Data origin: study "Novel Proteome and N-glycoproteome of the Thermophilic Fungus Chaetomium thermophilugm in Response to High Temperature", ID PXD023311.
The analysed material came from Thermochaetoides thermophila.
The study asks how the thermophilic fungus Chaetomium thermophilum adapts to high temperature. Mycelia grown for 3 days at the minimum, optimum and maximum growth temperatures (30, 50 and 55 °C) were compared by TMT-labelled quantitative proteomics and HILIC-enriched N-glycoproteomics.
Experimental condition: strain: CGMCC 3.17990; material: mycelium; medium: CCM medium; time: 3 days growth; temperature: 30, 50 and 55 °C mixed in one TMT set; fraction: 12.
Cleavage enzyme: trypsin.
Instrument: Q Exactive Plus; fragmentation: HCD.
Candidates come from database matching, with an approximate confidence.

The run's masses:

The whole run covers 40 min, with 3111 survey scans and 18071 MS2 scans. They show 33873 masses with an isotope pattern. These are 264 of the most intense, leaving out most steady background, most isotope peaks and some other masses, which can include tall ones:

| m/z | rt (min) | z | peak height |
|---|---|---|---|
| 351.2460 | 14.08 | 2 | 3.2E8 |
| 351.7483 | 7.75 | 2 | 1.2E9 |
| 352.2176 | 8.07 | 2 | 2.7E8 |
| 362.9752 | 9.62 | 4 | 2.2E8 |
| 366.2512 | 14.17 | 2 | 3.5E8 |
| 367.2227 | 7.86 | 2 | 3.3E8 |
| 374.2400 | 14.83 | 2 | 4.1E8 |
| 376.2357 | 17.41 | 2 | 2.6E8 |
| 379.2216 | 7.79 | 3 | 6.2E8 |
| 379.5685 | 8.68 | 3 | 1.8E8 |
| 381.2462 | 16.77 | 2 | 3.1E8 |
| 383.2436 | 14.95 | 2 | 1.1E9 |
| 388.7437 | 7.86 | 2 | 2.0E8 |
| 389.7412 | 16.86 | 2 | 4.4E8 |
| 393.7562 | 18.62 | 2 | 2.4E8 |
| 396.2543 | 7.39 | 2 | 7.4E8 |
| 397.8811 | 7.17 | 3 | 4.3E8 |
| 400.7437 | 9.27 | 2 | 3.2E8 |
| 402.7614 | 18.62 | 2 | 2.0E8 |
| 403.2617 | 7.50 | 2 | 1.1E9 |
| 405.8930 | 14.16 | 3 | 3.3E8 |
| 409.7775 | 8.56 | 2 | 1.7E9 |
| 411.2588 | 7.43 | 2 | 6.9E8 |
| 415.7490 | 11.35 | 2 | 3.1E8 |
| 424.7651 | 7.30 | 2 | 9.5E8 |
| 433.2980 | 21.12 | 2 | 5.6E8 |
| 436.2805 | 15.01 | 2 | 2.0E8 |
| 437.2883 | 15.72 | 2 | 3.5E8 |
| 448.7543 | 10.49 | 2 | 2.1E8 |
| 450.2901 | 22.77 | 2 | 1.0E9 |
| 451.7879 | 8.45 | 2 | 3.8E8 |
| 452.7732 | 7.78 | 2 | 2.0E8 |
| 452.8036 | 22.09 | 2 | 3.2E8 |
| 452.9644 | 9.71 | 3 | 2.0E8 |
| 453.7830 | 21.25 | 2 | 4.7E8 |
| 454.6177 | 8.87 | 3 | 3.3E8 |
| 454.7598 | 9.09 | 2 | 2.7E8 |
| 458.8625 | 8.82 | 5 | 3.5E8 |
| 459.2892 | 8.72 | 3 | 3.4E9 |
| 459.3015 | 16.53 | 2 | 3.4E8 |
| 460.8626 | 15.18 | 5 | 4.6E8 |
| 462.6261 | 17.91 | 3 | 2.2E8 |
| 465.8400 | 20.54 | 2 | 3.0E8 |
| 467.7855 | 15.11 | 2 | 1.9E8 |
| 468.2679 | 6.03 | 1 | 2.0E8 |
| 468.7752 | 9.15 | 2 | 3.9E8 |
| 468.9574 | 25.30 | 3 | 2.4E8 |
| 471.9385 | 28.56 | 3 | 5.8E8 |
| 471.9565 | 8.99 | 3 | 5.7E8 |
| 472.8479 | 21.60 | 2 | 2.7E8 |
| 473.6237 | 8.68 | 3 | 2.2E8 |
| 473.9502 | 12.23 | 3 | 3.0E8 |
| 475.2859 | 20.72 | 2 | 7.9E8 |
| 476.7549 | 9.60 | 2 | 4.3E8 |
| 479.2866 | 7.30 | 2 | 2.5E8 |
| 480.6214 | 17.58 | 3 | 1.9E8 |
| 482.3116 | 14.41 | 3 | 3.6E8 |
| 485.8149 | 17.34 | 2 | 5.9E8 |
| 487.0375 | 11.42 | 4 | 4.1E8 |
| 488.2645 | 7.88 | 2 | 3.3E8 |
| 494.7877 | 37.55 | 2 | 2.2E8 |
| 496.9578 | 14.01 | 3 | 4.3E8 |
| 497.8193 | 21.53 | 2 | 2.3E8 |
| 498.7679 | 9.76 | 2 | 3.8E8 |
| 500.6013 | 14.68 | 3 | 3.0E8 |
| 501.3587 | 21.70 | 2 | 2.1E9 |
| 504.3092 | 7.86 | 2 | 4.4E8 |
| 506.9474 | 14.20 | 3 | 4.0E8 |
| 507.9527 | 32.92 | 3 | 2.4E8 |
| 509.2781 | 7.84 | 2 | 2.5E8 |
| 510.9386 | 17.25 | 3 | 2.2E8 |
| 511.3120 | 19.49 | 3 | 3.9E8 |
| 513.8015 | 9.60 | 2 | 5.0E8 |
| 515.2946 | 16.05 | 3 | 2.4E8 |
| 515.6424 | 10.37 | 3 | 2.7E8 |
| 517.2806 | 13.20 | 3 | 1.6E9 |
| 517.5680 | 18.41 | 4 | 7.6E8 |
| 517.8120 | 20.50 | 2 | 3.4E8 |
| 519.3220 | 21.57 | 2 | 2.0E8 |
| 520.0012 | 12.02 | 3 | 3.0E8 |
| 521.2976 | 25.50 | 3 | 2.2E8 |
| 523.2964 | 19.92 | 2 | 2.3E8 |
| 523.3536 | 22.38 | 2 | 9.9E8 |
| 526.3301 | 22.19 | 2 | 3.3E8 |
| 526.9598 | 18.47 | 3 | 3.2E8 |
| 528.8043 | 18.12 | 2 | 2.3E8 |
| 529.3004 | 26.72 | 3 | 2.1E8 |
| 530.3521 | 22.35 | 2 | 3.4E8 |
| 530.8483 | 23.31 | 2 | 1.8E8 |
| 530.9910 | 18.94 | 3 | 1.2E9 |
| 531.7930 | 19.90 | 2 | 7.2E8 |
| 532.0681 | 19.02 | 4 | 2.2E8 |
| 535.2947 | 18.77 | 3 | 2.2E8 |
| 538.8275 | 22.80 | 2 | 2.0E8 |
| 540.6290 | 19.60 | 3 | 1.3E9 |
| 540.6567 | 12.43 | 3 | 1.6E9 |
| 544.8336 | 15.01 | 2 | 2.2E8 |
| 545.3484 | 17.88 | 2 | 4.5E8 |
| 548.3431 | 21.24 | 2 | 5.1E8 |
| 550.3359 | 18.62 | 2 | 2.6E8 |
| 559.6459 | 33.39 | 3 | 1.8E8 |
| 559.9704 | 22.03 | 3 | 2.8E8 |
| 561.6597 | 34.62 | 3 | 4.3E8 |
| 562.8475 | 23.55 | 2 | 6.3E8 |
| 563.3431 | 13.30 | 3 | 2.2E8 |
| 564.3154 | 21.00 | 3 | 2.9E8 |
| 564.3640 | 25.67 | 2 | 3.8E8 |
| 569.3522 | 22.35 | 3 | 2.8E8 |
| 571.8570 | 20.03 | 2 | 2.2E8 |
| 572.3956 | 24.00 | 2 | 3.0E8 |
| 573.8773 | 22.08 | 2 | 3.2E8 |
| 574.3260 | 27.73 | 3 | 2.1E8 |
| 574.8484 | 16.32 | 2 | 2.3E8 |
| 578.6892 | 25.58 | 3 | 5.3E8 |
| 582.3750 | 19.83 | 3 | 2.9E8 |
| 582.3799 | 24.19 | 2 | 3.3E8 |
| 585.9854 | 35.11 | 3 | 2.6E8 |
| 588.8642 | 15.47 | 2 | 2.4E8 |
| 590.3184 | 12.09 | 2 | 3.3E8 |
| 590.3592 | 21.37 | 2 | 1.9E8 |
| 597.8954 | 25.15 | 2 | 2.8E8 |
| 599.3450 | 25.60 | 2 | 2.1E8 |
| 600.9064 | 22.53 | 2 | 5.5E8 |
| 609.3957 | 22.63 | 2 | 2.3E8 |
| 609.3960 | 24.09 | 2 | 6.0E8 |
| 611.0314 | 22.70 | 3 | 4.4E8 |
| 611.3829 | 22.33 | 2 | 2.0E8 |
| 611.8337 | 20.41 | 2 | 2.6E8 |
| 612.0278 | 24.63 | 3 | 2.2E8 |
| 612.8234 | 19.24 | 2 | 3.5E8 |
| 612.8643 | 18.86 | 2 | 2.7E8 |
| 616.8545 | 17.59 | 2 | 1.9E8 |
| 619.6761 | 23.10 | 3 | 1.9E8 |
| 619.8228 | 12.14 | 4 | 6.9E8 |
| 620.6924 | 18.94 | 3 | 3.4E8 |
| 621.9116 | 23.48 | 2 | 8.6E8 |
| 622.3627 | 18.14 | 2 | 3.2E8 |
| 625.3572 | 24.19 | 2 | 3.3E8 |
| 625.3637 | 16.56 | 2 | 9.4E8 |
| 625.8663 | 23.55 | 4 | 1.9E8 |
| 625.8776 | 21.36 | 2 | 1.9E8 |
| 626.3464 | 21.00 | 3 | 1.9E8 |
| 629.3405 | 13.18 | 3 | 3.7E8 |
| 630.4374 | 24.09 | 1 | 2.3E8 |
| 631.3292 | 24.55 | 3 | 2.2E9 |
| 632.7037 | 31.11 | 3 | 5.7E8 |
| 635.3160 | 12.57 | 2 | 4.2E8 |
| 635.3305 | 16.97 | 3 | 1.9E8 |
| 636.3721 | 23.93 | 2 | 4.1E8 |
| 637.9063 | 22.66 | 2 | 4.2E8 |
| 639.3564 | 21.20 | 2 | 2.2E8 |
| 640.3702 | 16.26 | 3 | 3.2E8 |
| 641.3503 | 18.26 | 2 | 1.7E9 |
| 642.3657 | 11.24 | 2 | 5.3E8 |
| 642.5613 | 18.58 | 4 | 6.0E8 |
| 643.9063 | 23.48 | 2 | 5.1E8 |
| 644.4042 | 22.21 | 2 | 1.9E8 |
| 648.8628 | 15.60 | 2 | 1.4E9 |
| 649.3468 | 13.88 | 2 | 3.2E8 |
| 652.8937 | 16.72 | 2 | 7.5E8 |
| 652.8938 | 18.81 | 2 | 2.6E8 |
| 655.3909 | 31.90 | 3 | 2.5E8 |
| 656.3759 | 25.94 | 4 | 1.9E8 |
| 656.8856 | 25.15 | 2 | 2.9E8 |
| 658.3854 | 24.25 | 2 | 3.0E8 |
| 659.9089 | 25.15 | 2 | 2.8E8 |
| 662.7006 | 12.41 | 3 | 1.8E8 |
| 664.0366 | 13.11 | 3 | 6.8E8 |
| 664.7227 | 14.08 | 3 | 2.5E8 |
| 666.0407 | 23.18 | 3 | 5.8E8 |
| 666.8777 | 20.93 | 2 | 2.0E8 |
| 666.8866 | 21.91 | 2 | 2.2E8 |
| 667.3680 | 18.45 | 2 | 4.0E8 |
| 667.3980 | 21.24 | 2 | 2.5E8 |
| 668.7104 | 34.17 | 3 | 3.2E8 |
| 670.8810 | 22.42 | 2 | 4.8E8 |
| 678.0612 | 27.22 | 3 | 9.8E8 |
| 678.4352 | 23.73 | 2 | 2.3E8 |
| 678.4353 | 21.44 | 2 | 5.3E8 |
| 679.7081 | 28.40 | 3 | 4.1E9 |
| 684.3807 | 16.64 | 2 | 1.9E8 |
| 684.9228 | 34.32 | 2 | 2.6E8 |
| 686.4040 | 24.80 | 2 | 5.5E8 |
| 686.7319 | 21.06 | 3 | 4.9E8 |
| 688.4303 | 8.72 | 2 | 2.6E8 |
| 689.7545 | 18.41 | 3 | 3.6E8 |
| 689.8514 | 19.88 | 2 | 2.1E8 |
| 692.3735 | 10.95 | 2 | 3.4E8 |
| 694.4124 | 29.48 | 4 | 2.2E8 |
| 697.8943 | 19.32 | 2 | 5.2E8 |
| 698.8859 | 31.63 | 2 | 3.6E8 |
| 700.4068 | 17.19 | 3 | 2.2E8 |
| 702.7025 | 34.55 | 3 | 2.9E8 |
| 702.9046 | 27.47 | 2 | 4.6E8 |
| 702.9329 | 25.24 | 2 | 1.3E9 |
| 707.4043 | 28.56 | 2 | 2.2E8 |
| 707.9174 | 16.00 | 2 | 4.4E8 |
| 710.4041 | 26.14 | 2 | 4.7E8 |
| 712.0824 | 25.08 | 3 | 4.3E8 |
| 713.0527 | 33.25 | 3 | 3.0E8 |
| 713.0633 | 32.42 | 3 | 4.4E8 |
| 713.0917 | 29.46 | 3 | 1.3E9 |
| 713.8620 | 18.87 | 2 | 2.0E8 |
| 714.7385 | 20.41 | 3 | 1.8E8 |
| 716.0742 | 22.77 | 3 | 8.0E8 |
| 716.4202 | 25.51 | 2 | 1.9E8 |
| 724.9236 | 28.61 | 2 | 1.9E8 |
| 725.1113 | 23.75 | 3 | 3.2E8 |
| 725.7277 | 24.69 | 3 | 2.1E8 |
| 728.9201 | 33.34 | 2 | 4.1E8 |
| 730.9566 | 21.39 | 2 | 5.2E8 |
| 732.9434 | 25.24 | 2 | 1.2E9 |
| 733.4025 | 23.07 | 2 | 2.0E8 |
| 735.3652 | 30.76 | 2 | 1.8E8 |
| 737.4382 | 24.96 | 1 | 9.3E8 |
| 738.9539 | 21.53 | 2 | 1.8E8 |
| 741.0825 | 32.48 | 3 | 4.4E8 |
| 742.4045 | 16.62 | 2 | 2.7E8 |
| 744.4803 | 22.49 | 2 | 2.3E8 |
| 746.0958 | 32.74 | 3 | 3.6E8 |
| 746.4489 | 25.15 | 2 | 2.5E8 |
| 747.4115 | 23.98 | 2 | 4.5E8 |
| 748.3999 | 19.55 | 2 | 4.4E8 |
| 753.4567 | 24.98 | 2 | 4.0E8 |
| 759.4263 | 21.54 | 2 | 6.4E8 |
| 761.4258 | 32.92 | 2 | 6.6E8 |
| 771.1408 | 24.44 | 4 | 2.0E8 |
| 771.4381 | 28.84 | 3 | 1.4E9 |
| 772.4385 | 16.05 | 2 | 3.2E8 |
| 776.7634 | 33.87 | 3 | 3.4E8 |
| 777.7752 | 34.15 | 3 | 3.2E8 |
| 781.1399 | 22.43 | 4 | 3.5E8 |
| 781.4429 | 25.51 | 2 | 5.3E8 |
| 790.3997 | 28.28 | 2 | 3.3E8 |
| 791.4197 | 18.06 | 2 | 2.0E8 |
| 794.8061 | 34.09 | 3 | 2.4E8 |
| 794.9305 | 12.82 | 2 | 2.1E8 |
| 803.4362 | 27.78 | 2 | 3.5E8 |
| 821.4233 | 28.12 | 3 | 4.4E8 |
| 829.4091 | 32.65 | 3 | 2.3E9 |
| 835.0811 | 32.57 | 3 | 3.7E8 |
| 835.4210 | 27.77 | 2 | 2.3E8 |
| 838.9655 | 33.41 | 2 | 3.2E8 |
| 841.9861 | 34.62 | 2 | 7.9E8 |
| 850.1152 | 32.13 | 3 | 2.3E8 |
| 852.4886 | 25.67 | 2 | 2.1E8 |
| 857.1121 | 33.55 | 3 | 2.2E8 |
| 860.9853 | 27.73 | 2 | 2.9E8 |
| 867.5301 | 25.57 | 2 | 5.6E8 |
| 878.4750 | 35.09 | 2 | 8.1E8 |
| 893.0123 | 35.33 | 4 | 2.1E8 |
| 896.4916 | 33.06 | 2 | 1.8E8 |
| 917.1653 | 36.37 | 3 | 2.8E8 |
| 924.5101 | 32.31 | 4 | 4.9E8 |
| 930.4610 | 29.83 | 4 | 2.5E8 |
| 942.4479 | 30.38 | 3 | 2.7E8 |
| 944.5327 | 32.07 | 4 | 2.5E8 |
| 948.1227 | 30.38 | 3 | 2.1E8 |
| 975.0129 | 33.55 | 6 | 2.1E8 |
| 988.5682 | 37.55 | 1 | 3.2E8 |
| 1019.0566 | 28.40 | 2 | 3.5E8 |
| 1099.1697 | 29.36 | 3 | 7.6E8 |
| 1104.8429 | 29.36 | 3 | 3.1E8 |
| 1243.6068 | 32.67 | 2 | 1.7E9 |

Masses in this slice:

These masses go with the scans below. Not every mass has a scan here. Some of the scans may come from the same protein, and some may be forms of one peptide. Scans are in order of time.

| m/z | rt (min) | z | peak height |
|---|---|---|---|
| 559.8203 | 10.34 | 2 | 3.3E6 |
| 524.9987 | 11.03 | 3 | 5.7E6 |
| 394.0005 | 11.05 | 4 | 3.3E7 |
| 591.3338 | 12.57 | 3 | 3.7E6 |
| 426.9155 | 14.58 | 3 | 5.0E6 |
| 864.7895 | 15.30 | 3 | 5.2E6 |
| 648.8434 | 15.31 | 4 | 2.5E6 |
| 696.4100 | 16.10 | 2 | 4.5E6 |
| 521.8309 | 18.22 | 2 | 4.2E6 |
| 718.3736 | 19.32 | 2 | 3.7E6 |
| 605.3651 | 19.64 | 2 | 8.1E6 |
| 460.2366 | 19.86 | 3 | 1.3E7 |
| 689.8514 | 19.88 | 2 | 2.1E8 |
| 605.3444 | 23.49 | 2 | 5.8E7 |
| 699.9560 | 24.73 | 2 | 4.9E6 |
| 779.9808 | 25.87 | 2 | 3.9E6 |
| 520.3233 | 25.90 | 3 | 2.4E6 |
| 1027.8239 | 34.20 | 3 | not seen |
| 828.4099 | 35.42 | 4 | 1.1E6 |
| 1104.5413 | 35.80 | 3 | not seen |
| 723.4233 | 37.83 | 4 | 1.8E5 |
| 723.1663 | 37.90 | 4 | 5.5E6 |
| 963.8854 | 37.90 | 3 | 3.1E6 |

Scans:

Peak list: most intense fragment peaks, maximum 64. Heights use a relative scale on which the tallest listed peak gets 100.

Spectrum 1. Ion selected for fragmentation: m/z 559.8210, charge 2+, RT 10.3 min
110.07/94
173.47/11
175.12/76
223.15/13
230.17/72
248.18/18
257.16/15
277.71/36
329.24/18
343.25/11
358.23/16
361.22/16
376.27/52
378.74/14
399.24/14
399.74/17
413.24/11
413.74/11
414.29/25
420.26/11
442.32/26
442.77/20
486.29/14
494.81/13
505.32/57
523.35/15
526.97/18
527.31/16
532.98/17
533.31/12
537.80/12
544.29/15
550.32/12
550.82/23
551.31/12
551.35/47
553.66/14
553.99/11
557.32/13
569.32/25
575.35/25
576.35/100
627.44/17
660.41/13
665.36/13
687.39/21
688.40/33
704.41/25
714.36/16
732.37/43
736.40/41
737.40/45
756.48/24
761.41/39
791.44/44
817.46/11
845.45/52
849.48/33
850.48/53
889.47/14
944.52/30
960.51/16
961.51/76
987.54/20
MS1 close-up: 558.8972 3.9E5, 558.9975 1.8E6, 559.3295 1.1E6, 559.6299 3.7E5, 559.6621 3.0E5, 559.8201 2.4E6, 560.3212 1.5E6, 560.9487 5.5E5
Proposed sequence: [TMT6plex]-QGESTLVR, 0.50
Peaks accounted for: y1 175.12, tag ion 230.17, y2-NH3 257.16, b1 358.23, b3 544.29, p-H2O^2 550.82, p-NH3^2 551.31, y5 575.35, b5-H2O 714.36, b5 732.37, y7 761.41, a6 817.46, b6 845.45, b7 944.52
Probable co-eluting peptide: [TMT6plex]-IAHHHLAYEVVR (3+, m/z 558.65): b2 414.29, b3 551.35, y5 665.36, b4 688.40, y6 736.40, y7 849.48

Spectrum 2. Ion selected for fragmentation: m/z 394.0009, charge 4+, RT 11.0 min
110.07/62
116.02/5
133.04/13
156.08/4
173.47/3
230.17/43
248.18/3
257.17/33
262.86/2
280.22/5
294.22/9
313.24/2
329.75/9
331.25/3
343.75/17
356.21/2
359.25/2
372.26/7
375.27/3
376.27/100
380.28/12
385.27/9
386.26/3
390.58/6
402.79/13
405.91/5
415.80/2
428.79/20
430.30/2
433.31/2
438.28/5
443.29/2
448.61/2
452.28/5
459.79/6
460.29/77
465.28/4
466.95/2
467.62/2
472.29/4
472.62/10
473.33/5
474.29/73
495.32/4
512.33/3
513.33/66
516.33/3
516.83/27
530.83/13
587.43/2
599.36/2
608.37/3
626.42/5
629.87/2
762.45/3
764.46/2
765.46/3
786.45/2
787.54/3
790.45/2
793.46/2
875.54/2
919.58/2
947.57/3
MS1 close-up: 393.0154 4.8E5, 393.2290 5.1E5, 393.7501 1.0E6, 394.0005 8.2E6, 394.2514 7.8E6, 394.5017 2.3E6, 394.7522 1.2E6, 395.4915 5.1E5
Proposed sequence: [TMT6plex]-K[TMT6plex]VTC[Carbamidomethyl]IHK[TMT6plex], 0.99
Peaks accounted for: immonium H 110.07, immonium C(cam) 133.04, tag ion 230.17, y2^2 257.17, b1^2 294.22, b2^2 343.75, y1-NH3 359.25, y1 376.27, b3-H2O^2 385.27, b4-H2O^2 465.28, b4^2 474.29, y2-H2O 495.32, y2 513.33, b5^2 530.83, b1 587.43, b6^2 599.36, y3 626.42, y4 786.45, b3 787.54, a4 919.58, b4 947.57

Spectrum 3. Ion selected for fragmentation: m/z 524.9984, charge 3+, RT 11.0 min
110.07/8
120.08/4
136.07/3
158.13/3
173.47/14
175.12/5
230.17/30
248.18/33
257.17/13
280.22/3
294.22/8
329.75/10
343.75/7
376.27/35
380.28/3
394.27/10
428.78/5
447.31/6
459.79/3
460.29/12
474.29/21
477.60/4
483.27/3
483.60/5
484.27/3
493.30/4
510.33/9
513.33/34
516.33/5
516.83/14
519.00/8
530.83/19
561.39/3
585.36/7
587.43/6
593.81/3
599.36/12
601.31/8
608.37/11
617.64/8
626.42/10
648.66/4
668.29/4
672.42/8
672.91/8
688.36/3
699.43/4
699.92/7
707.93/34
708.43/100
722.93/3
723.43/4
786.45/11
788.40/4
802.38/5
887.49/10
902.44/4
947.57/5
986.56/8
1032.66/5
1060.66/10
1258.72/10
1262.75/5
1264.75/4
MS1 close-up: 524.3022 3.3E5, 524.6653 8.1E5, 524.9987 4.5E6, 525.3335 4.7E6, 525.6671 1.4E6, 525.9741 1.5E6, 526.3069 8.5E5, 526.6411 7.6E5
The same neutral mass as scan 2, at another charge and at about the same time. The peaks in common include scan 2's b4^2, b5^2, b6^2, y1, y2, y2^2, y3 and y4.
Proposed sequence: [TMT6plex]-K[TMT6plex]VTC[Carbamidomethyl]IHK[TMT6plex], 0.99
Peaks accounted for: immonium H 110.07, tag ion 230.17, y2^2 257.17, b1^2 294.22, b2^2 343.75, y1 376.27, b3^2 394.27, b4^2 474.29, y2 513.33, p-H2O^3 519.00, b5^2 530.83, b1 587.43, b6^2 599.36, y3 626.42, y4 786.45, y5 887.49, b4 947.57, y6 986.56, a5 1032.66, b5 1060.66

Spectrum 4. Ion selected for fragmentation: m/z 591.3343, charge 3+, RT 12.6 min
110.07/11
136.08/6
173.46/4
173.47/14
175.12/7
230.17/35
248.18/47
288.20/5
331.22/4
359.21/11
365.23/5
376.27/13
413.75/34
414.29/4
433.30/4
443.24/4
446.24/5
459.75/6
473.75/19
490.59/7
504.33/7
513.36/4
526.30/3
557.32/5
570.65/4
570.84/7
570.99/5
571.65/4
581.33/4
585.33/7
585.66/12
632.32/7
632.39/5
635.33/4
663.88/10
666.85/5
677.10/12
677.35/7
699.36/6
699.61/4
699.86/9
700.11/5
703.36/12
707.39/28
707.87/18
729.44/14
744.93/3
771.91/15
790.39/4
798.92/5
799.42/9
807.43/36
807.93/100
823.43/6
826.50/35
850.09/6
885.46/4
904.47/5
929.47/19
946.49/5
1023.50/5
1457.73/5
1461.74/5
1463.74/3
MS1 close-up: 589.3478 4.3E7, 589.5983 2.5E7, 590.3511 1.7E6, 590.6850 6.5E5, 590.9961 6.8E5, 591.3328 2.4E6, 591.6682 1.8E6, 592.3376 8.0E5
Proposed sequence: [TMT6plex]-ESWASRPPQQK[TMT6plex], 0.99
Peaks accounted for: tag ion 230.17, a1 331.22, b1 359.21, y4^2 365.23, y1 376.27, y5^2 413.75, b2 446.24, b6^2 473.75, y2 504.33, y8^2 570.84, p-H2O^3 585.33, p-NH3^3 585.66, b3 632.32, y3 632.39, y9^2 663.88, b4 703.36, y10^2 707.39, y4 729.44, b5 790.39, y5 826.50, b6-NH3 929.47, b6 946.49

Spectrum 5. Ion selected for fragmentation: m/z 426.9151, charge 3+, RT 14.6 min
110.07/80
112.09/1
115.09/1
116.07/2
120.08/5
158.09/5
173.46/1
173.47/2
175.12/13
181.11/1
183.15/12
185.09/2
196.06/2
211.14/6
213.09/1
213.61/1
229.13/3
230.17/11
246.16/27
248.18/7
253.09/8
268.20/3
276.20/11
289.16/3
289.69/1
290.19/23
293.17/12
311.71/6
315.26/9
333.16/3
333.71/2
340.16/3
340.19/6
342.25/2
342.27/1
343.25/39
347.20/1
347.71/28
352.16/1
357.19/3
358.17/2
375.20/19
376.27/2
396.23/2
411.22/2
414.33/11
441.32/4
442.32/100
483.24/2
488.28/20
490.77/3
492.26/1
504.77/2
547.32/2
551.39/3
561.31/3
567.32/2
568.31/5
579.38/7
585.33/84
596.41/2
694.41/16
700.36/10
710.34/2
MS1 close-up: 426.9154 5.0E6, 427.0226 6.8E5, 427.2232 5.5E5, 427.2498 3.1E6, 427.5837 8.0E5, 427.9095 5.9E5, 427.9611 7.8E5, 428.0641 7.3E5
Proposed sequence: [TMT6plex]-LVHDPIEAR, 0.99
Peaks accounted for: immonium H 110.07, immonium R-NH3 112.09, y1-NH3 158.09, y1 175.12, internal PI-CO 183.15, internal DP-CO 185.09, internal PI 211.14, internal DP 213.09, y2-NH3 229.13, tag ion 230.17, y2 246.16, internal HD 253.09, b3^2 290.19, y5^2 293.17, a1 315.26, internal PIE 340.19, b1 343.25, b4^2 347.71, internal VHD 352.16, y3-H2O 357.19, y3-NH3 358.17, y3 375.20, b5^2 396.23, internal PIEA 411.22, a2 414.33, b2 442.32, y4 488.28, a3 551.39, y5-H2O 567.32, y5-NH3 568.31, b3 579.38, y5 585.33, b4 694.41, y6 700.36

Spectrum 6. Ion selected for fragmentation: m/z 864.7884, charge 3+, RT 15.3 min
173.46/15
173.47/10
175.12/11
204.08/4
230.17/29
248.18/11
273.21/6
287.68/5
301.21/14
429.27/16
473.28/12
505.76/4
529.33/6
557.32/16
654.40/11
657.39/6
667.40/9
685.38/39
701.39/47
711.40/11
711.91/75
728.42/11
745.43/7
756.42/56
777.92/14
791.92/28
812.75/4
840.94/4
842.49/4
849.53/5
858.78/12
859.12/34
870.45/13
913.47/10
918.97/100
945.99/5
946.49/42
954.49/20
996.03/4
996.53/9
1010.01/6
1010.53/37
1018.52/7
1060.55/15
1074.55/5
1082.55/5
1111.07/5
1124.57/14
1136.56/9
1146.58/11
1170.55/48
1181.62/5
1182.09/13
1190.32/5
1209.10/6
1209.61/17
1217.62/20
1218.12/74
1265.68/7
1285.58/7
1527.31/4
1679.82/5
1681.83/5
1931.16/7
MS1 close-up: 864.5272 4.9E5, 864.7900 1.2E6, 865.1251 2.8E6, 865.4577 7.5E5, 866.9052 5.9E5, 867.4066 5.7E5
Proposed sequence: [TMT6plex]-AQQQAPPK[TMT6plex]DC[Carbamidomethyl]PPDVEQLGR, 0.99
Peaks accounted for: y1 175.12, tag ion 230.17, a1 273.21, b1 301.21, b2 429.27, y4 473.28, y9^2 505.76, a3 529.33, b3 557.32, b8^2 654.40, a4 657.39, internal PPK[TMT6plex]D 667.40, b4 685.38, y6 701.39, b9^2 711.91, a5 728.42, b5 756.42, b10^2 791.92, p-H2O^3 858.78, p-NH3^3 859.12, y13^2 870.45, y8 913.47, y14^2 918.97, y15-NH3^2 945.99, b13^2 946.49, y15^2 954.49, b14^2 996.03, b14^2 isotope 996.53, y16-NH3^2 1010.01, y9 1010.53, y16^2 1018.52, b15^2 1060.55, y17^2 1082.55, b16^2 1124.57, y18^2 1146.58, y10 1170.55, y11 1285.58

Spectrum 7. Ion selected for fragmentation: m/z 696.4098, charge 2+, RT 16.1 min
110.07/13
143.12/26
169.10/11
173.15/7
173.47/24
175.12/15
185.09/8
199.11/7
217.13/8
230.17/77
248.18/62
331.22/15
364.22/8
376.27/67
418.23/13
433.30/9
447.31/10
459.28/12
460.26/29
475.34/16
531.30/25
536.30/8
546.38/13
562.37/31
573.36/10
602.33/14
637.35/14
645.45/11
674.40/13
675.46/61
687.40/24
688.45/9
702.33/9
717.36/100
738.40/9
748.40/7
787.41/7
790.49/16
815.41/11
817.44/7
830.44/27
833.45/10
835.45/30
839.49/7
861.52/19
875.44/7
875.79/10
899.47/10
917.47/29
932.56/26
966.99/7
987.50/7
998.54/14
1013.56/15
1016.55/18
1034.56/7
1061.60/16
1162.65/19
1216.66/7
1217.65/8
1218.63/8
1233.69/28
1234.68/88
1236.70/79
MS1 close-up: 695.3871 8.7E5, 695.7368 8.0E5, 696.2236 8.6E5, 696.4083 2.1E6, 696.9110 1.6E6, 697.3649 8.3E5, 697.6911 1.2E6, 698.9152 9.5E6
Proposed sequence: [TMT6plex]-TEAADISVK[TMT6plex], 0.99
Peaks accounted for: tag ion 230.17, b1 331.22, y1 376.27, b2 460.26, y2 475.34, b3 531.30, y3 562.37, b4 602.33, y4 675.46, p-H2O^2 687.40, b5 717.36, y5 790.49, b6 830.44, y6 861.52, b7-H2O 899.47, b7 917.47, y7 932.56, b8-H2O 998.54, b8 1016.55, y8 1061.60

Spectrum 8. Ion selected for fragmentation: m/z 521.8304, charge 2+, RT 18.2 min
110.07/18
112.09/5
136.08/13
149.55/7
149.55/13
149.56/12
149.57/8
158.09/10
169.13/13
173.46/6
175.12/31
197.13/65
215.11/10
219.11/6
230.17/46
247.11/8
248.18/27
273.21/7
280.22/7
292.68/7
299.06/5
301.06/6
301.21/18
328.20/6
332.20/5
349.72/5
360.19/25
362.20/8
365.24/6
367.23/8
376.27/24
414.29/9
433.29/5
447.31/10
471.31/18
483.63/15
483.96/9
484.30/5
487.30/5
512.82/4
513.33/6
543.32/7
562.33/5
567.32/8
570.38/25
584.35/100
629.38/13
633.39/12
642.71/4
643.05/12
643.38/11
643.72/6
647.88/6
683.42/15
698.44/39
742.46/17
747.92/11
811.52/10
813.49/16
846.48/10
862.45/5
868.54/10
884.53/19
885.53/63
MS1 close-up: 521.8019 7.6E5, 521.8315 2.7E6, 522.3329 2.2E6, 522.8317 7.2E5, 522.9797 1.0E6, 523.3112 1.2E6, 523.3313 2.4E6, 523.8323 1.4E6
Proposed sequence: [TMT6plex]-ALGVQLGR, 0.99
Peaks accounted for: immonium R-NH3 112.09, y1-NH3 158.09, y1 175.12, y2-NH3 215.11, tag ion 230.17, a1 273.21, b1 301.21, y3-NH3 328.20, b2 414.29, b3 471.31, p-H2O^2 512.82, b4 570.38, y6 629.38, b5 698.44, y7 742.46, b6 811.52, b7 868.54

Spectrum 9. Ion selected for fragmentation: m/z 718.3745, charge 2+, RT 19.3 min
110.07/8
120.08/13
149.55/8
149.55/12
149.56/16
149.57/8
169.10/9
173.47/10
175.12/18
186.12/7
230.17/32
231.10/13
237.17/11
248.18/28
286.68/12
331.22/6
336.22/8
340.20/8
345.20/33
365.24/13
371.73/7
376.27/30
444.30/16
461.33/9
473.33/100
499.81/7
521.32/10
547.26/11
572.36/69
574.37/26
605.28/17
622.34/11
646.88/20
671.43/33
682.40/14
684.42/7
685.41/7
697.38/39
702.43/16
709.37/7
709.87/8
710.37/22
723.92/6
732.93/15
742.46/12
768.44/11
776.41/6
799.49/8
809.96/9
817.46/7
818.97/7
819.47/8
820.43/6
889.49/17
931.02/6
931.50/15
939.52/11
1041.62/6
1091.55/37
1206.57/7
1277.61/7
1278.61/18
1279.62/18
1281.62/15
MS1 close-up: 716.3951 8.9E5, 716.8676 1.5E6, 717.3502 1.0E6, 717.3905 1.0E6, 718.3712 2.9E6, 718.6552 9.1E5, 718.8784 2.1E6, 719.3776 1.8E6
Proposed sequence: [TMT6plex]-N[Deamidated]SDLSLAVAC[Carbamidomethyl]R, 0.99
Peaks accounted for: y1 175.12, tag ion 230.17, b1 345.20, b3 547.26, p-H2O^2 709.37, p-NH3^2 709.87, y7 776.41, y8 889.49, b7 931.50, y10 1091.55

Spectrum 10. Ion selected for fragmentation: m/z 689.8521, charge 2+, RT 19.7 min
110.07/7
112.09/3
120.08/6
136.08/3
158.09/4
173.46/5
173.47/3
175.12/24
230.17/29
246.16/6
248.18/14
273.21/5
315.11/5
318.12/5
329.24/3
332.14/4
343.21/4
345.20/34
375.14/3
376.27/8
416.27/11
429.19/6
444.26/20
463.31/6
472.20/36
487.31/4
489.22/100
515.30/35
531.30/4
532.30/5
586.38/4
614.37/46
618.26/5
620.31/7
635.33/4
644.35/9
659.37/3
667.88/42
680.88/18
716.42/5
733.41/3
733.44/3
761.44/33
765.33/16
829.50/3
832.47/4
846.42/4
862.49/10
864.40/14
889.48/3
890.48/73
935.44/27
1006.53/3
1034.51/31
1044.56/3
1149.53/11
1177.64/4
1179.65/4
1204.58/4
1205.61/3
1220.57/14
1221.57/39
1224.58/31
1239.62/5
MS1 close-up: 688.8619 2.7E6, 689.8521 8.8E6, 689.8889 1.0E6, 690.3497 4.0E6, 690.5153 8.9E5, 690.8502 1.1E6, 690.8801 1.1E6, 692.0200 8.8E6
Proposed sequence: [TMT6plex]-DVAVFEPGC[Carbamidomethyl]R, 0.99
Peaks accounted for: immonium R-NH3 112.09, immonium F 120.08, y1-NH3 158.09, y1 175.12, tag ion 230.17, internal PGC[Carbamidomethyl] 315.11, y2-NH3 318.12, b1 345.20, y3-NH3 375.14, a2 416.27, b2 444.26, y4-NH3 472.20, a3 487.31, y4 489.22, b3 515.30, b4 614.37, y5 618.26, a5 733.44, b5 761.44, y6 765.33, a6 862.49, y7 864.40, b6 890.48, y8 935.44, y9 1034.51, b9 1204.58

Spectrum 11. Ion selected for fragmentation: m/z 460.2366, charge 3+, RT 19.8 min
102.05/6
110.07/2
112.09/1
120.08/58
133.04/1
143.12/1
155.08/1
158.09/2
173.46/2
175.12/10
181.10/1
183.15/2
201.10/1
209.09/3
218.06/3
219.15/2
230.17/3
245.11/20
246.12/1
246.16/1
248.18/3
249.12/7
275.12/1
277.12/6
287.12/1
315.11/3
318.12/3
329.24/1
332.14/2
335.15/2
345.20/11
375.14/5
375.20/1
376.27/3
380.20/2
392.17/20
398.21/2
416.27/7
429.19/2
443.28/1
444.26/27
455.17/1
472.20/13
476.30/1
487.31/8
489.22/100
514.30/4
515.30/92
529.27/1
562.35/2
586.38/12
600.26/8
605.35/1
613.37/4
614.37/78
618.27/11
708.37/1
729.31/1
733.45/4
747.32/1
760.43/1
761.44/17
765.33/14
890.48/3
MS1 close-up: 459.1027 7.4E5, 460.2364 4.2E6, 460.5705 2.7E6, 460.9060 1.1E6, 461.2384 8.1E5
Same neutral mass as scan 10, at another charge and at about the same time. Shared peaks include scan 10's b3, b4, b5, b6, y1, y4, y5 and y6.
Proposed sequence: [TMT6plex]-DVAVFEPGC[Carbamidomethyl]R, 0.99
Peaks accounted for: immonium E 102.05, immonium R-NH3 112.09, immonium F 120.08, immonium C(cam) 133.04, internal PG 155.08, y1-NH3 158.09, y1 175.12, internal GC[Carbamidomethyl] 218.06, tag ion 230.17, y4^2 245.11, internal FE-CO 249.12, internal FE 277.12, internal PGC[Carbamidomethyl] 315.11, y2-NH3 318.12, y2 335.15, b1 345.20, y3-NH3 375.14, y3 392.17, a2 416.27, b2 444.26, y4-NH3 472.20, a3 487.31, y4 489.22, b3 515.30, a4 586.38, y5-H2O 600.26, b4 614.37, y5 618.27, a5 733.45, y6-H2O 747.32, b5 761.44, y6 765.33, b6 890.48

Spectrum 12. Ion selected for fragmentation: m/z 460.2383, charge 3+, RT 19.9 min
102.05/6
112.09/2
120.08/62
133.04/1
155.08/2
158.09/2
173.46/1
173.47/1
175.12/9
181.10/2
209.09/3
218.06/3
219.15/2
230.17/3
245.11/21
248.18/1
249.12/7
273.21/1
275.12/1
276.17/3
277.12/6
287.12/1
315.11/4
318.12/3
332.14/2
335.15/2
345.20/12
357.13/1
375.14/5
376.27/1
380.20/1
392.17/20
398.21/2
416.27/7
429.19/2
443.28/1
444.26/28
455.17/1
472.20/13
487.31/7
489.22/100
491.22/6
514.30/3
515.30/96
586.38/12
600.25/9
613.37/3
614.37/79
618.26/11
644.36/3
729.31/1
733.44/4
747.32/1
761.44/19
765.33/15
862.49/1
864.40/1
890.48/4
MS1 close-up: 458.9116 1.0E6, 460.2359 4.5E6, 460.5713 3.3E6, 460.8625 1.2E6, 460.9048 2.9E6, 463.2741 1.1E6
The same neutral mass as scan 10, at another charge and at about the same time. The peaks in common include scan 10's b4, b5, b6, y1, y4, y5, y6 and y7.
Proposed sequence: [TMT6plex]-DVAVFEPGC[Carbamidomethyl]R, 0.99
Peaks accounted for: immonium E 102.05, immonium R-NH3 112.09, immonium F 120.08, immonium C(cam) 133.04, internal PG 155.08, y1-NH3 158.09, y1 175.12, internal GC[Carbamidomethyl] 218.06, tag ion 230.17, y4^2 245.11, internal FE-CO 249.12, internal FE 277.12, internal PGC[Carbamidomethyl] 315.11, y2-NH3 318.12, y2 335.15, b1 345.20, y3-NH3 375.14, y3 392.17, a2 416.27, b2 444.26, y4-NH3 472.20, a3 487.31, y4 489.22, b3 515.30, a4 586.38, y5-H2O 600.25, b4 614.37, y5 618.26, a5 733.44, y6-H2O 747.32, b5 761.44, y6 765.33, a6 862.49, y7 864.40, b6 890.48

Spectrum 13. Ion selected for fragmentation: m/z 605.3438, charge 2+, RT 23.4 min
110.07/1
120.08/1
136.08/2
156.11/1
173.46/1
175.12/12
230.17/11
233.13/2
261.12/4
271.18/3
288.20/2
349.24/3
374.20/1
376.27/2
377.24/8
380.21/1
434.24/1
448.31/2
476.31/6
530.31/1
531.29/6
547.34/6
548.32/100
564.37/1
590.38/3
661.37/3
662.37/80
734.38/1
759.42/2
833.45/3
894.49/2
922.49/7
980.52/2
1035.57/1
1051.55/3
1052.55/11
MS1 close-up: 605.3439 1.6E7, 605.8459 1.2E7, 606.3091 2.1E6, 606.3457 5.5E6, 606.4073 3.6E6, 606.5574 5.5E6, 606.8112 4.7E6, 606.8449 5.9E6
Proposed sequence: [TMT6plex]-FVADPYIR, 0.99
Peaks accounted for: immonium F 120.08, immonium Y 136.08, y1 175.12, tag ion 230.17, internal PY-CO 233.13, internal PY 261.12, y2-NH3 271.18, y2 288.20, a1 349.24, internal PYI 374.20, b1 377.24, y3-NH3 434.24, a2 448.31, b2 476.31, y4-H2O 530.31, y4-NH3 531.29, b3 547.34, y4 548.32, b4 662.37, y6 734.38, b5 759.42, y7 833.45, a6 894.49, b6 922.49, b7 1035.57

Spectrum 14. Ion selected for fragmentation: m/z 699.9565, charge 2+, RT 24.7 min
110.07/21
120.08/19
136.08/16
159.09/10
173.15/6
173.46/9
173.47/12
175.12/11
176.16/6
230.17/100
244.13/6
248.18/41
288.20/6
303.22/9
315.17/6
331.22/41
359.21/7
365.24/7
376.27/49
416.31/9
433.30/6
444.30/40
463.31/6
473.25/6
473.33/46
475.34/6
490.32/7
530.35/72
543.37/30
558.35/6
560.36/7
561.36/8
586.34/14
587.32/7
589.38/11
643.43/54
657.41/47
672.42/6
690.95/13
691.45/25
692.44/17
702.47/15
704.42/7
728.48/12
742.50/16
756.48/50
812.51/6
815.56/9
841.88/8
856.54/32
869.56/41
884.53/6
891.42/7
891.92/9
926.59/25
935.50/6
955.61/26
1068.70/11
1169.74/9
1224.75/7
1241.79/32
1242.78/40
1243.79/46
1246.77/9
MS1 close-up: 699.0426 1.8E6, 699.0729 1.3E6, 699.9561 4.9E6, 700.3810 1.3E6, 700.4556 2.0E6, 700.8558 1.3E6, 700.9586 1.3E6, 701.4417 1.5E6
Proposed sequence: [TMT6plex]-TIVNVLGPK[TMT6plex], 0.99
Peaks accounted for: tag ion 230.17, a1 303.22, b1 331.22, y1 376.27, a2 416.31, b2 444.30, y2 473.33, y3 530.35, b3 543.37, y4 643.43, b4 657.41, p-H2O^2 690.95, p-NH3^2 691.45, a5 728.48, y5 742.50, b5 756.48, y6 856.54, b6 869.56, b7 926.59, y7 955.61, y8 1068.70

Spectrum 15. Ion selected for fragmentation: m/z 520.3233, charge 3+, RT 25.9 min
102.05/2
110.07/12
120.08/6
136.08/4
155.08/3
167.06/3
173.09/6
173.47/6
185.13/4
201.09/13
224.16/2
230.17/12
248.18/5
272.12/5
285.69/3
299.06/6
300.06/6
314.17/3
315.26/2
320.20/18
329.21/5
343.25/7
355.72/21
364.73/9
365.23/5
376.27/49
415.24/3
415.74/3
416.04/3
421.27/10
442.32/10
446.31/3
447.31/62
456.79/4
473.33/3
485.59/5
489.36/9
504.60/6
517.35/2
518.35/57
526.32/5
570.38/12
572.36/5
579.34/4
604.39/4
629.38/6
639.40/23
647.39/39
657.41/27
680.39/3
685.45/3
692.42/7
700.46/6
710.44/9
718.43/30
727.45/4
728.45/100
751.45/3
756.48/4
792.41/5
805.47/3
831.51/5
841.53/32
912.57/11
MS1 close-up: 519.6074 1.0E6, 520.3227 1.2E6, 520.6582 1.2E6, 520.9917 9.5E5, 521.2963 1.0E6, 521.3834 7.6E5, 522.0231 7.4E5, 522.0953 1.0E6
Proposed sequence: [TMT6plex]-IVQSALAEAAK[TMT6plex], 0.99
Peaks accounted for: immonium E 102.05, internal AE-CO 173.09, internal AL 185.13, internal AE 201.09, y2^2 224.16, tag ion 230.17, internal AEA 272.12, internal LAE 314.17, a1 315.26, b1 343.25, y1 376.27, b2 442.32, y2 447.31, y3 518.35, b3 570.38, y4-H2O 629.38, b4-H2O 639.40, y4 647.39, b4 657.41, b5-H2O 710.44, y5 718.43, b5 728.45, y6 831.51, b6 841.53, b7 912.57
Probable co-eluting peptide: [TMT6plex]-APQPGMFDLK[TMT6plex] (3+, m/z 521.30): y2 489.36, b3 526.32, y3 604.39, b5 680.39, y4 751.45

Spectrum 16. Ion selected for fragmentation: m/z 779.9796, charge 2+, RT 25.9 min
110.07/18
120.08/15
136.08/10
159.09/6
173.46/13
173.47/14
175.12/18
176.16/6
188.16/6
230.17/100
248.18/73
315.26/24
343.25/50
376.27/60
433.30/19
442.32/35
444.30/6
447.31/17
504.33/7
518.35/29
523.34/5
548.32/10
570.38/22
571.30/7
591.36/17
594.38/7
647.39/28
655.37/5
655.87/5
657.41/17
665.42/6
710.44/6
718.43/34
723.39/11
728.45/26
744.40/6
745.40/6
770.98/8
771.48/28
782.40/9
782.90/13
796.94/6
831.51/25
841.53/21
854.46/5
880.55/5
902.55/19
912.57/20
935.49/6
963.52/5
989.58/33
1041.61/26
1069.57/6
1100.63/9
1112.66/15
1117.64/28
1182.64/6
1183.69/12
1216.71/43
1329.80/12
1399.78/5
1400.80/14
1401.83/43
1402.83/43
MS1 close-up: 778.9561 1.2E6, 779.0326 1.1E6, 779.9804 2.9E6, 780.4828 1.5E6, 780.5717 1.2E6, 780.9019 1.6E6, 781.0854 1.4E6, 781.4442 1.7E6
Same neutral mass as scan 15, in a different charge state and at about the same time. Recurring here: that scan's b6, b7, y1, y2, y3, y4, y5 and y6.
Proposed sequence: [TMT6plex]-IVQSALAEAAK[TMT6plex], 0.99
Peaks accounted for: tag ion 230.17, a1 315.26, b1 343.25, y1 376.27, b2 442.32, y2 447.31, y3 518.35, b3 570.38, y4 647.39, b4 657.41, b5-H2O 710.44, y5 718.43, b5 728.45, y6 831.51, b6 841.53, y7 902.55, b7 912.57, y8 989.58, b8 1041.61, b9 1112.66, y9 1117.64, b10 1183.69, y10 1216.71

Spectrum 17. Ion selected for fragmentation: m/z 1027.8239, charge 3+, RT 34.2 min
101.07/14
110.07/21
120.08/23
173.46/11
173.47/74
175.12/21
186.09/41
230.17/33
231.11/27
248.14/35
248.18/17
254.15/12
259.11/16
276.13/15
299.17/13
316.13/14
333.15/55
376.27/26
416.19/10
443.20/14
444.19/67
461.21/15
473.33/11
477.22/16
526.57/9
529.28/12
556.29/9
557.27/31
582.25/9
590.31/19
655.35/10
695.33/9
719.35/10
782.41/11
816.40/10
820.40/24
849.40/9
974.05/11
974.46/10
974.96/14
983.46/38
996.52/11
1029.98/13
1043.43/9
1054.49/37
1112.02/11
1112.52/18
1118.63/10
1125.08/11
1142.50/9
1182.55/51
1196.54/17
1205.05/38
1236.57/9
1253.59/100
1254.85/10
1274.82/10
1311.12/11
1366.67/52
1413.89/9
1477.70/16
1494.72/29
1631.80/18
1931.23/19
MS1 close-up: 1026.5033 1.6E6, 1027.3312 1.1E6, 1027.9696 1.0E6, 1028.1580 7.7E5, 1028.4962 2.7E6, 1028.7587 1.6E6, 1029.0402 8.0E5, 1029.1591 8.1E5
Proposed sequence: QFGQLVGEFQGMQHQIAQAYTEIC[Carbamidomethyl]AAR, 0.99
Peaks accounted for: a1 101.07, immonium H 110.07, immonium F 120.08, y1 175.12, internal GQ 186.09, a2 248.14, b2-NH3 259.11, b2 276.13, internal GQL 299.17, b3-NH3 316.13, b3 333.15, b4-H2O 443.20, b4-NH3 444.19, b4 461.21, y4 477.22, b5-H2O 556.29, b5-NH3 557.27, y5 590.31, b6-H2O 655.35, y6 719.35, y14^2 816.40, y7 820.40, b15-H2O^2 849.40, y17^2 974.46, y17^2 isotope 974.96, y8 983.46, y18-NH3^2 1029.98, y9 1054.49, y19^2 1112.02, y19^2 isotope 1112.52, y10 1182.55, y21-NH3^2 1196.54, y21^2 1205.05, y11-NH3 1236.57, y11 1253.59, y23^2 1311.12, y12 1366.67, y13-NH3 1477.70, y13 1494.72, y14 1631.80

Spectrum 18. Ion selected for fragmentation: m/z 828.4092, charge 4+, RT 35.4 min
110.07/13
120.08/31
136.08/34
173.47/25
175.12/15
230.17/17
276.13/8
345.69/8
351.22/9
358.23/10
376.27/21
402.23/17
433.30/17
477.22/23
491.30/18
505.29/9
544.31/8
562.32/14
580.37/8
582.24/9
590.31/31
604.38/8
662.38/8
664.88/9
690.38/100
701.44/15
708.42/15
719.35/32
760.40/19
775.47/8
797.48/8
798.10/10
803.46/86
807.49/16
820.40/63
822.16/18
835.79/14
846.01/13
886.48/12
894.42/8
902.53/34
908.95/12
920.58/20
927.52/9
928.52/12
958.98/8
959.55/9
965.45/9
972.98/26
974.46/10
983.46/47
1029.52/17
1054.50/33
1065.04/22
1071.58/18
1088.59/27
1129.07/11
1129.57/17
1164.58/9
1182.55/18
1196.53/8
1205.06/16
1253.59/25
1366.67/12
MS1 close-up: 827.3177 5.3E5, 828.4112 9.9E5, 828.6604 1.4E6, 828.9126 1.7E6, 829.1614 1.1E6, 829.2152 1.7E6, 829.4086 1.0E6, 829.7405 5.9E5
Against scan 17, the neutral mass is about 229.16 Da heavier. Recurring here: that scan's y7, y8, y9, y10, y11, y12, y17^2 and y21^2. Moved by the same mass: scan 17's b2 to 505.29, b3 to 562.32, b4 to 690.38.
Proposed sequence: [TMT6plex]-QFGQLVGEFQGMQHQIAQAYTEIC[Carbamidomethyl]AAR, 0.99
Peaks accounted for: immonium H 110.07, immonium F 120.08, immonium Y 136.08, y1 175.12, tag ion 230.17, internal FQ 276.13, b1 358.23, y4 477.22, b2 505.29, b3-H2O 544.31, b3 562.32, y5 590.31, a4 662.38, b4 690.38, y6 719.35, a5 775.47, b5 803.46, y7 820.40, b6 902.53, b14^2 908.95, b7 959.55, y8-H2O 965.45, b15^2 972.98, y17^2 974.46, y8 983.46, b16^2 1029.52, y9 1054.50, b17^2 1065.04, b8 1088.59, b18^2 1129.07, b18^2 isotope 1129.57, y10 1182.55, y21-NH3^2 1196.53, y21^2 1205.06, y11 1253.59, y12 1366.67

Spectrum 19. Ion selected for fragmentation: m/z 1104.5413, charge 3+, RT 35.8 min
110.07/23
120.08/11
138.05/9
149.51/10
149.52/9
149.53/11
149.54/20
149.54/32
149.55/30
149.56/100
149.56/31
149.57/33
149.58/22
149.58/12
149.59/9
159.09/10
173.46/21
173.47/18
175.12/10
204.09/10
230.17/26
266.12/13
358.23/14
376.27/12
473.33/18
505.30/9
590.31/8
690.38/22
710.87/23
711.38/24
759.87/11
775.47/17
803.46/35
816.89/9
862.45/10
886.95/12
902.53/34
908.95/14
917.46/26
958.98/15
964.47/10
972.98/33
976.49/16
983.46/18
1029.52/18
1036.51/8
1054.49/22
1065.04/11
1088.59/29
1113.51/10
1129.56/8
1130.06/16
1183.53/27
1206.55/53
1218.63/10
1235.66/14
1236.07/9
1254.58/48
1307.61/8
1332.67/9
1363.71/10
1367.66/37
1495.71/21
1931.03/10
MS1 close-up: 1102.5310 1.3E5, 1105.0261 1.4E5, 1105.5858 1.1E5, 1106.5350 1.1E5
Compared with scan 18, this peptide measures about 0.99 Da heavier. The peaks in common include that scan's b14^2, b15^2, b16^2, b17^2, y1, y5, y8 and y9. Shifted by that mass, divided by the ion's charge: that scan's b18^2 to 1129.56, y10 to 1183.53, y11 to 1254.58, y12 to 1367.66.
Proposed sequence: [TMT6plex]-QFGQLVGEFQGMQHQIAQ[Deamidated]AYTEIC[Carbamidomethyl]AAR, 0.99
Peaks accounted for: immonium H 110.07, immonium F 120.08, y1 175.12, tag ion 230.17, internal QH 266.12, b1 358.23, b2 505.30, y5 590.31, b4 690.38, a5 775.47, b5 803.46, y14^2 816.89, b6 902.53, b14^2 908.95, b15-NH3^2 964.47, b15^2 972.98, y8 983.46, b16^2 1029.52, y9 1054.49, b17^2 1065.04, b8 1088.59, b18^2 1129.56, b18^2 isotope 1130.06, y10 1183.53, b9-NH3 1218.63, b9 1235.66, y11 1254.58, b10 1363.71, y12 1367.66, y13 1495.71

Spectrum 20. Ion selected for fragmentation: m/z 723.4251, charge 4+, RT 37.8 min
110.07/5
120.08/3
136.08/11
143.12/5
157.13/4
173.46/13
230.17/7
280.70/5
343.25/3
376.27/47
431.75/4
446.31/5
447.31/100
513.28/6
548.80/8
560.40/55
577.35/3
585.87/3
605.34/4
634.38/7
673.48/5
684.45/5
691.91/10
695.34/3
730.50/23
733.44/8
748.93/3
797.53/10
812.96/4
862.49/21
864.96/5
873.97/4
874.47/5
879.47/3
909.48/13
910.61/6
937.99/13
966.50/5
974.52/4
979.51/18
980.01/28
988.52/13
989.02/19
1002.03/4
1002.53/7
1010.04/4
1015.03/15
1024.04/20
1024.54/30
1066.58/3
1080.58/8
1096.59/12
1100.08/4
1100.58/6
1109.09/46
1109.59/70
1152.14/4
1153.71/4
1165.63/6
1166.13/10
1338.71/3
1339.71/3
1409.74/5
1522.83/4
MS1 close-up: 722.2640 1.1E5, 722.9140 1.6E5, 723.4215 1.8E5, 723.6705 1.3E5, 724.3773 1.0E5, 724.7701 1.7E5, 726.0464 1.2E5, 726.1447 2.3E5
Proposed sequence: [TMT6plex]-LYQVEYALEAISHAGTAIGILAK[TMT6plex] at M+1, 0.90
Peaks accounted for: immonium H 110.07, immonium Y 136.08, tag ion 230.17, y3^2 280.70, b1 343.25, y1 376.27, y2 447.31, y3 560.40, b3 634.38, y4 673.48, y5 730.50, b4 733.44, b5 862.49, b13-H2O^2 864.96, b13^2 873.97, b13^2 isotope 874.47, b14^2 909.48, b15^2 937.99, b16-H2O^2 979.51, b16-H2O^2 isotope 980.01, b16^2 988.52, b16^2 isotope 989.02, b17-H2O^2 1015.03, b17^2 1024.04, b17^2 isotope 1024.54, b18^2 1080.58, b7 1096.59, b19-H2O^2 1100.08, b19-NH3^2 1100.58, b19^2 1109.09, b19^2 isotope 1109.59, b20^2 1165.63, b20^2 isotope 1166.13, b9 1338.71, b9 isotope 1339.71, b10 1409.74, b11 1522.83

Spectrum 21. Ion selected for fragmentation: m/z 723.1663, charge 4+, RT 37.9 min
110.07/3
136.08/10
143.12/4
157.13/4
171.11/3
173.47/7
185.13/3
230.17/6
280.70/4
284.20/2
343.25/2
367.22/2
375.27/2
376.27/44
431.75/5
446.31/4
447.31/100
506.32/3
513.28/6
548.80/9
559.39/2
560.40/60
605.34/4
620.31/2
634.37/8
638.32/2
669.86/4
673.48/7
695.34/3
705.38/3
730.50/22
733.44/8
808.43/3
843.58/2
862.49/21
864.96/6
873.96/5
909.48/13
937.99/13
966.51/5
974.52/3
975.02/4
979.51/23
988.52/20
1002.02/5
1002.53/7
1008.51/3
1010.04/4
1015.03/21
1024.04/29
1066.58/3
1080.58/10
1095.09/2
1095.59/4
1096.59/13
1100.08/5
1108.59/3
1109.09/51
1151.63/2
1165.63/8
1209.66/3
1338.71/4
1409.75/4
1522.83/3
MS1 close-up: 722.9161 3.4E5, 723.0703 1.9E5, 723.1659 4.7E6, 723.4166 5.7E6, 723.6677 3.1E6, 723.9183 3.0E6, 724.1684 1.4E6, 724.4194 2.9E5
Proposed sequence: [TMT6plex]-LYQVEYALEAISHAGTAIGILAK[TMT6plex], 0.99
Peaks accounted for: immonium H 110.07, immonium Y 136.08, internal IG-CO 143.12, internal AL-CO 157.13, internal IG 171.11, internal AL 185.13, tag ion 230.17, y3^2 280.70, internal IGI 284.20, b1 343.25, y1 376.27, y2 447.31, b2 506.32, y3 560.40, b3 634.37, y4 673.48, y5 730.50, b4 733.44, y6 843.58, b5 862.49, b13-H2O^2 864.96, b13^2 873.96, b14^2 909.48, b15^2 937.99, b16-H2O^2 979.51, b16^2 988.52, b17-H2O^2 1015.03, b17^2 1024.04, b18^2 1080.58, b7 1096.59, b19-H2O^2 1100.08, b19^2 1109.09, b20^2 1165.63, b8 1209.66, b9 1338.71, b10 1409.75, b11 1522.83

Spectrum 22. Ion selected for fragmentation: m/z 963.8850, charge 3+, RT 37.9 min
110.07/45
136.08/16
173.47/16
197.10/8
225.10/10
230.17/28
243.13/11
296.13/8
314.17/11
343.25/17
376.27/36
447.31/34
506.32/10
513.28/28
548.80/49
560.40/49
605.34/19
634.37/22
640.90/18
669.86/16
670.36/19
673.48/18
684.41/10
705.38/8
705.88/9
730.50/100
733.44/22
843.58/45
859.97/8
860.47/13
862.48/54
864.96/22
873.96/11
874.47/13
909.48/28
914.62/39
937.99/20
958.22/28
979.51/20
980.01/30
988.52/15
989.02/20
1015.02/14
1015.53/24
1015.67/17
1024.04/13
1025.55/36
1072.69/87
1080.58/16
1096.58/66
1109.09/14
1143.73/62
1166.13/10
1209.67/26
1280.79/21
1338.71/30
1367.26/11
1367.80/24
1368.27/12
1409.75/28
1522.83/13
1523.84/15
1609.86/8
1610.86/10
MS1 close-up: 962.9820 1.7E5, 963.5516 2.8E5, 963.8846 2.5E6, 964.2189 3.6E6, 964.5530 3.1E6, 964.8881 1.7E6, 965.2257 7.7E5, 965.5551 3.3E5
Same neutral mass as scan 21, in a different charge state and at about the same time. Recurring here: scan 21's b18^2, b19^2, y1, y2, y3, y4, y5 and y6.
Proposed sequence: [TMT6plex]-LYQVEYALEAISHAGTAIGILAK[TMT6plex], 0.99
Peaks accounted for: immonium H 110.07, immonium Y 136.08, internal SH-CO 197.10, internal SH 225.10, tag ion 230.17, internal LE 243.13, internal SHA 296.13, internal ALE 314.17, b1 343.25, y1 376.27, y2 447.31, b2 506.32, y3 560.40, b3 634.37, y11^2 640.90, y4 673.48, y12^2 684.41, y5 730.50, b4 733.44, y6 843.58, b5 862.48, b13-H2O^2 864.96, b13^2 873.96, b13^2 isotope 874.47, b14^2 909.48, y7 914.62, b15^2 937.99, p-NH3^3 958.22, b16-H2O^2 979.51, b16-NH3^2 980.01, b16^2 988.52, b16^2 isotope 989.02, b17-H2O^2 1015.02, b17-H2O^2 isotope 1015.53, y8 1015.67, b17^2 1024.04, b6 1025.55, y9 1072.69, b18^2 1080.58, b7 1096.58, b19^2 1109.09, y10 1143.73, b8 1209.67, y11 1280.79, b9 1338.71, b10 1409.75, b11 1522.83, b11 isotope 1523.84, b12 1609.86, b12 isotope 1610.86

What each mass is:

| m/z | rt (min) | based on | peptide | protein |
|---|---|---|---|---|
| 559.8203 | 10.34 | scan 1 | [TMT6plex]-QGESTLVR (only a guess) | Dynein heavy chain, cytoplasmic (G0S3U5), if the peptide is right |
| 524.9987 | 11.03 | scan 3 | [TMT6plex]-K[TMT6plex]VTC[Carbamidomethyl]IHK[TMT6plex] | Isocitrate dehydrogenase [NAD] subunit 1, mitochondrial (G0SC38) |
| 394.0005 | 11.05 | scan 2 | [TMT6plex]-K[TMT6plex]VTC[Carbamidomethyl]IHK[TMT6plex] | Isocitrate dehydrogenase [NAD] subunit 1, mitochondrial (G0SC38) |
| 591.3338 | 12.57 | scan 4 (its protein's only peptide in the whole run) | [TMT6plex]-ESWASRPPQQK[TMT6plex] | PHD-type domain-containing protein (G0S6H6) (rests on one peptide) |
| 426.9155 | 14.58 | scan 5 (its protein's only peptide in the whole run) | [TMT6plex]-LVHDPIEAR | ABC transporter domain-containing protein (G0S0Q6) (rests on one peptide) |
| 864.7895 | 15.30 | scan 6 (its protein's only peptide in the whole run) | [TMT6plex]-AQQQAPPK[TMT6plex]DC[Carbamidomethyl]PPDVEQLGR | Sulfhydryl oxidase (G0SB10) (rests on one peptide) |
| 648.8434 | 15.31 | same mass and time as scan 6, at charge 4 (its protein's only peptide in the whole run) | [TMT6plex]-AQQQAPPK[TMT6plex]DC[Carbamidomethyl]PPDVEQLGR | Sulfhydryl oxidase (G0SB10) (rests on one peptide) |
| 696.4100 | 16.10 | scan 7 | [TMT6plex]-TEAADISVK[TMT6plex] | Dynein heavy chain, cytoplasmic (G0S3U5) |
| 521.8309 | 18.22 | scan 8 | [TMT6plex]-ALGVQLGR | Dynein heavy chain, cytoplasmic (G0S3U5) |
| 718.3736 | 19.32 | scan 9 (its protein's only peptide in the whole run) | [TMT6plex]-N[Deamidated]SDLSLAVAC[Carbamidomethyl]R | Small conjugating protein ligase-like protein (G0S0C2) (rests on one peptide) |
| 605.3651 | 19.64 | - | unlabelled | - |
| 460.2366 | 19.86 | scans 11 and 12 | [TMT6plex]-DVAVFEPGC[Carbamidomethyl]R | Isocitrate dehydrogenase [NAD] subunit 1, mitochondrial (G0SC38) |
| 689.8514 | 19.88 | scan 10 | [TMT6plex]-DVAVFEPGC[Carbamidomethyl]R | Isocitrate dehydrogenase [NAD] subunit 1, mitochondrial (G0SC38) |
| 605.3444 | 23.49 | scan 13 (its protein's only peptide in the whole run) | [TMT6plex]-FVADPYIR | Branched-chain amino acid aminotransferase-like protein (G0SC31) (rests on one peptide) |
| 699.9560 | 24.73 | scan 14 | [TMT6plex]-TIVNVLGPK[TMT6plex] | Dynein heavy chain, cytoplasmic (G0S3U5) |
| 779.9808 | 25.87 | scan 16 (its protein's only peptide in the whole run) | [TMT6plex]-IVQSALAEAAK[TMT6plex] | Uncharacterized protein (G0SG01) (rests on one peptide) |
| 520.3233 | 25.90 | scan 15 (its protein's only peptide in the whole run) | [TMT6plex]-IVQSALAEAAK[TMT6plex] | Uncharacterized protein (G0SG01) (rests on one peptide) |
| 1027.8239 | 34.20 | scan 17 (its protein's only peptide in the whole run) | QFGQLVGEFQGMQHQIAQAYTEIC[Carbamidomethyl]AAR | Short/branched chain specific acyl-CoA dehydrogenase, mitochondrial (G0S7P9) (rests on one peptide) |
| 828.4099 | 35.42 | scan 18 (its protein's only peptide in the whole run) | [TMT6plex]-QFGQLVGEFQGMQHQIAQAYTEIC[Carbamidomethyl]AAR | Short/branched chain specific acyl-CoA dehydrogenase, mitochondrial (G0S7P9) (rests on one peptide) |
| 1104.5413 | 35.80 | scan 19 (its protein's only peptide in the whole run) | [TMT6plex]-QFGQLVGEFQGMQHQIAQ[Deamidated]AYTEIC[Carbamidomethyl]AAR | Short/branched chain specific acyl-CoA dehydrogenase, mitochondrial (G0S7P9) (rests on one peptide) |
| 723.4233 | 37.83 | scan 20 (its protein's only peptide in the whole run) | [TMT6plex]-LYQVEYALEAISHAGTAIGILAK[TMT6plex] at M+1 | Proteasome subunit alpha type (G0SEK9) (rests on one peptide) |
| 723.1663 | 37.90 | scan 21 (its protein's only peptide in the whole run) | [TMT6plex]-LYQVEYALEAISHAGTAIGILAK[TMT6plex] | Proteasome subunit alpha type (G0SEK9) (rests on one peptide) |
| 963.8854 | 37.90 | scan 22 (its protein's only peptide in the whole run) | [TMT6plex]-LYQVEYALEAISHAGTAIGILAK[TMT6plex] | Proteasome subunit alpha type (G0SEK9) (rests on one peptide) |

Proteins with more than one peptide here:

- Scans 2, 3, 10, 11 and 12: 2 peptides of Isocitrate dehydrogenase [NAD] subunit 1, mitochondrial (CTHT_0055800, G0SC38, Chaetomium thermophilum). These scans cover residues 221-227 and 308-317 of its 393 residues.
- Scans 7, 8 and 14: 3 peptides of Dynein heavy chain, cytoplasmic (CTHT_0038920, G0S3U5, Chaetomium thermophilum). These scans cover residues 513-521, 2005-2012 and 3854-3862 of its 4413 residues. Scan 1 may belong here too.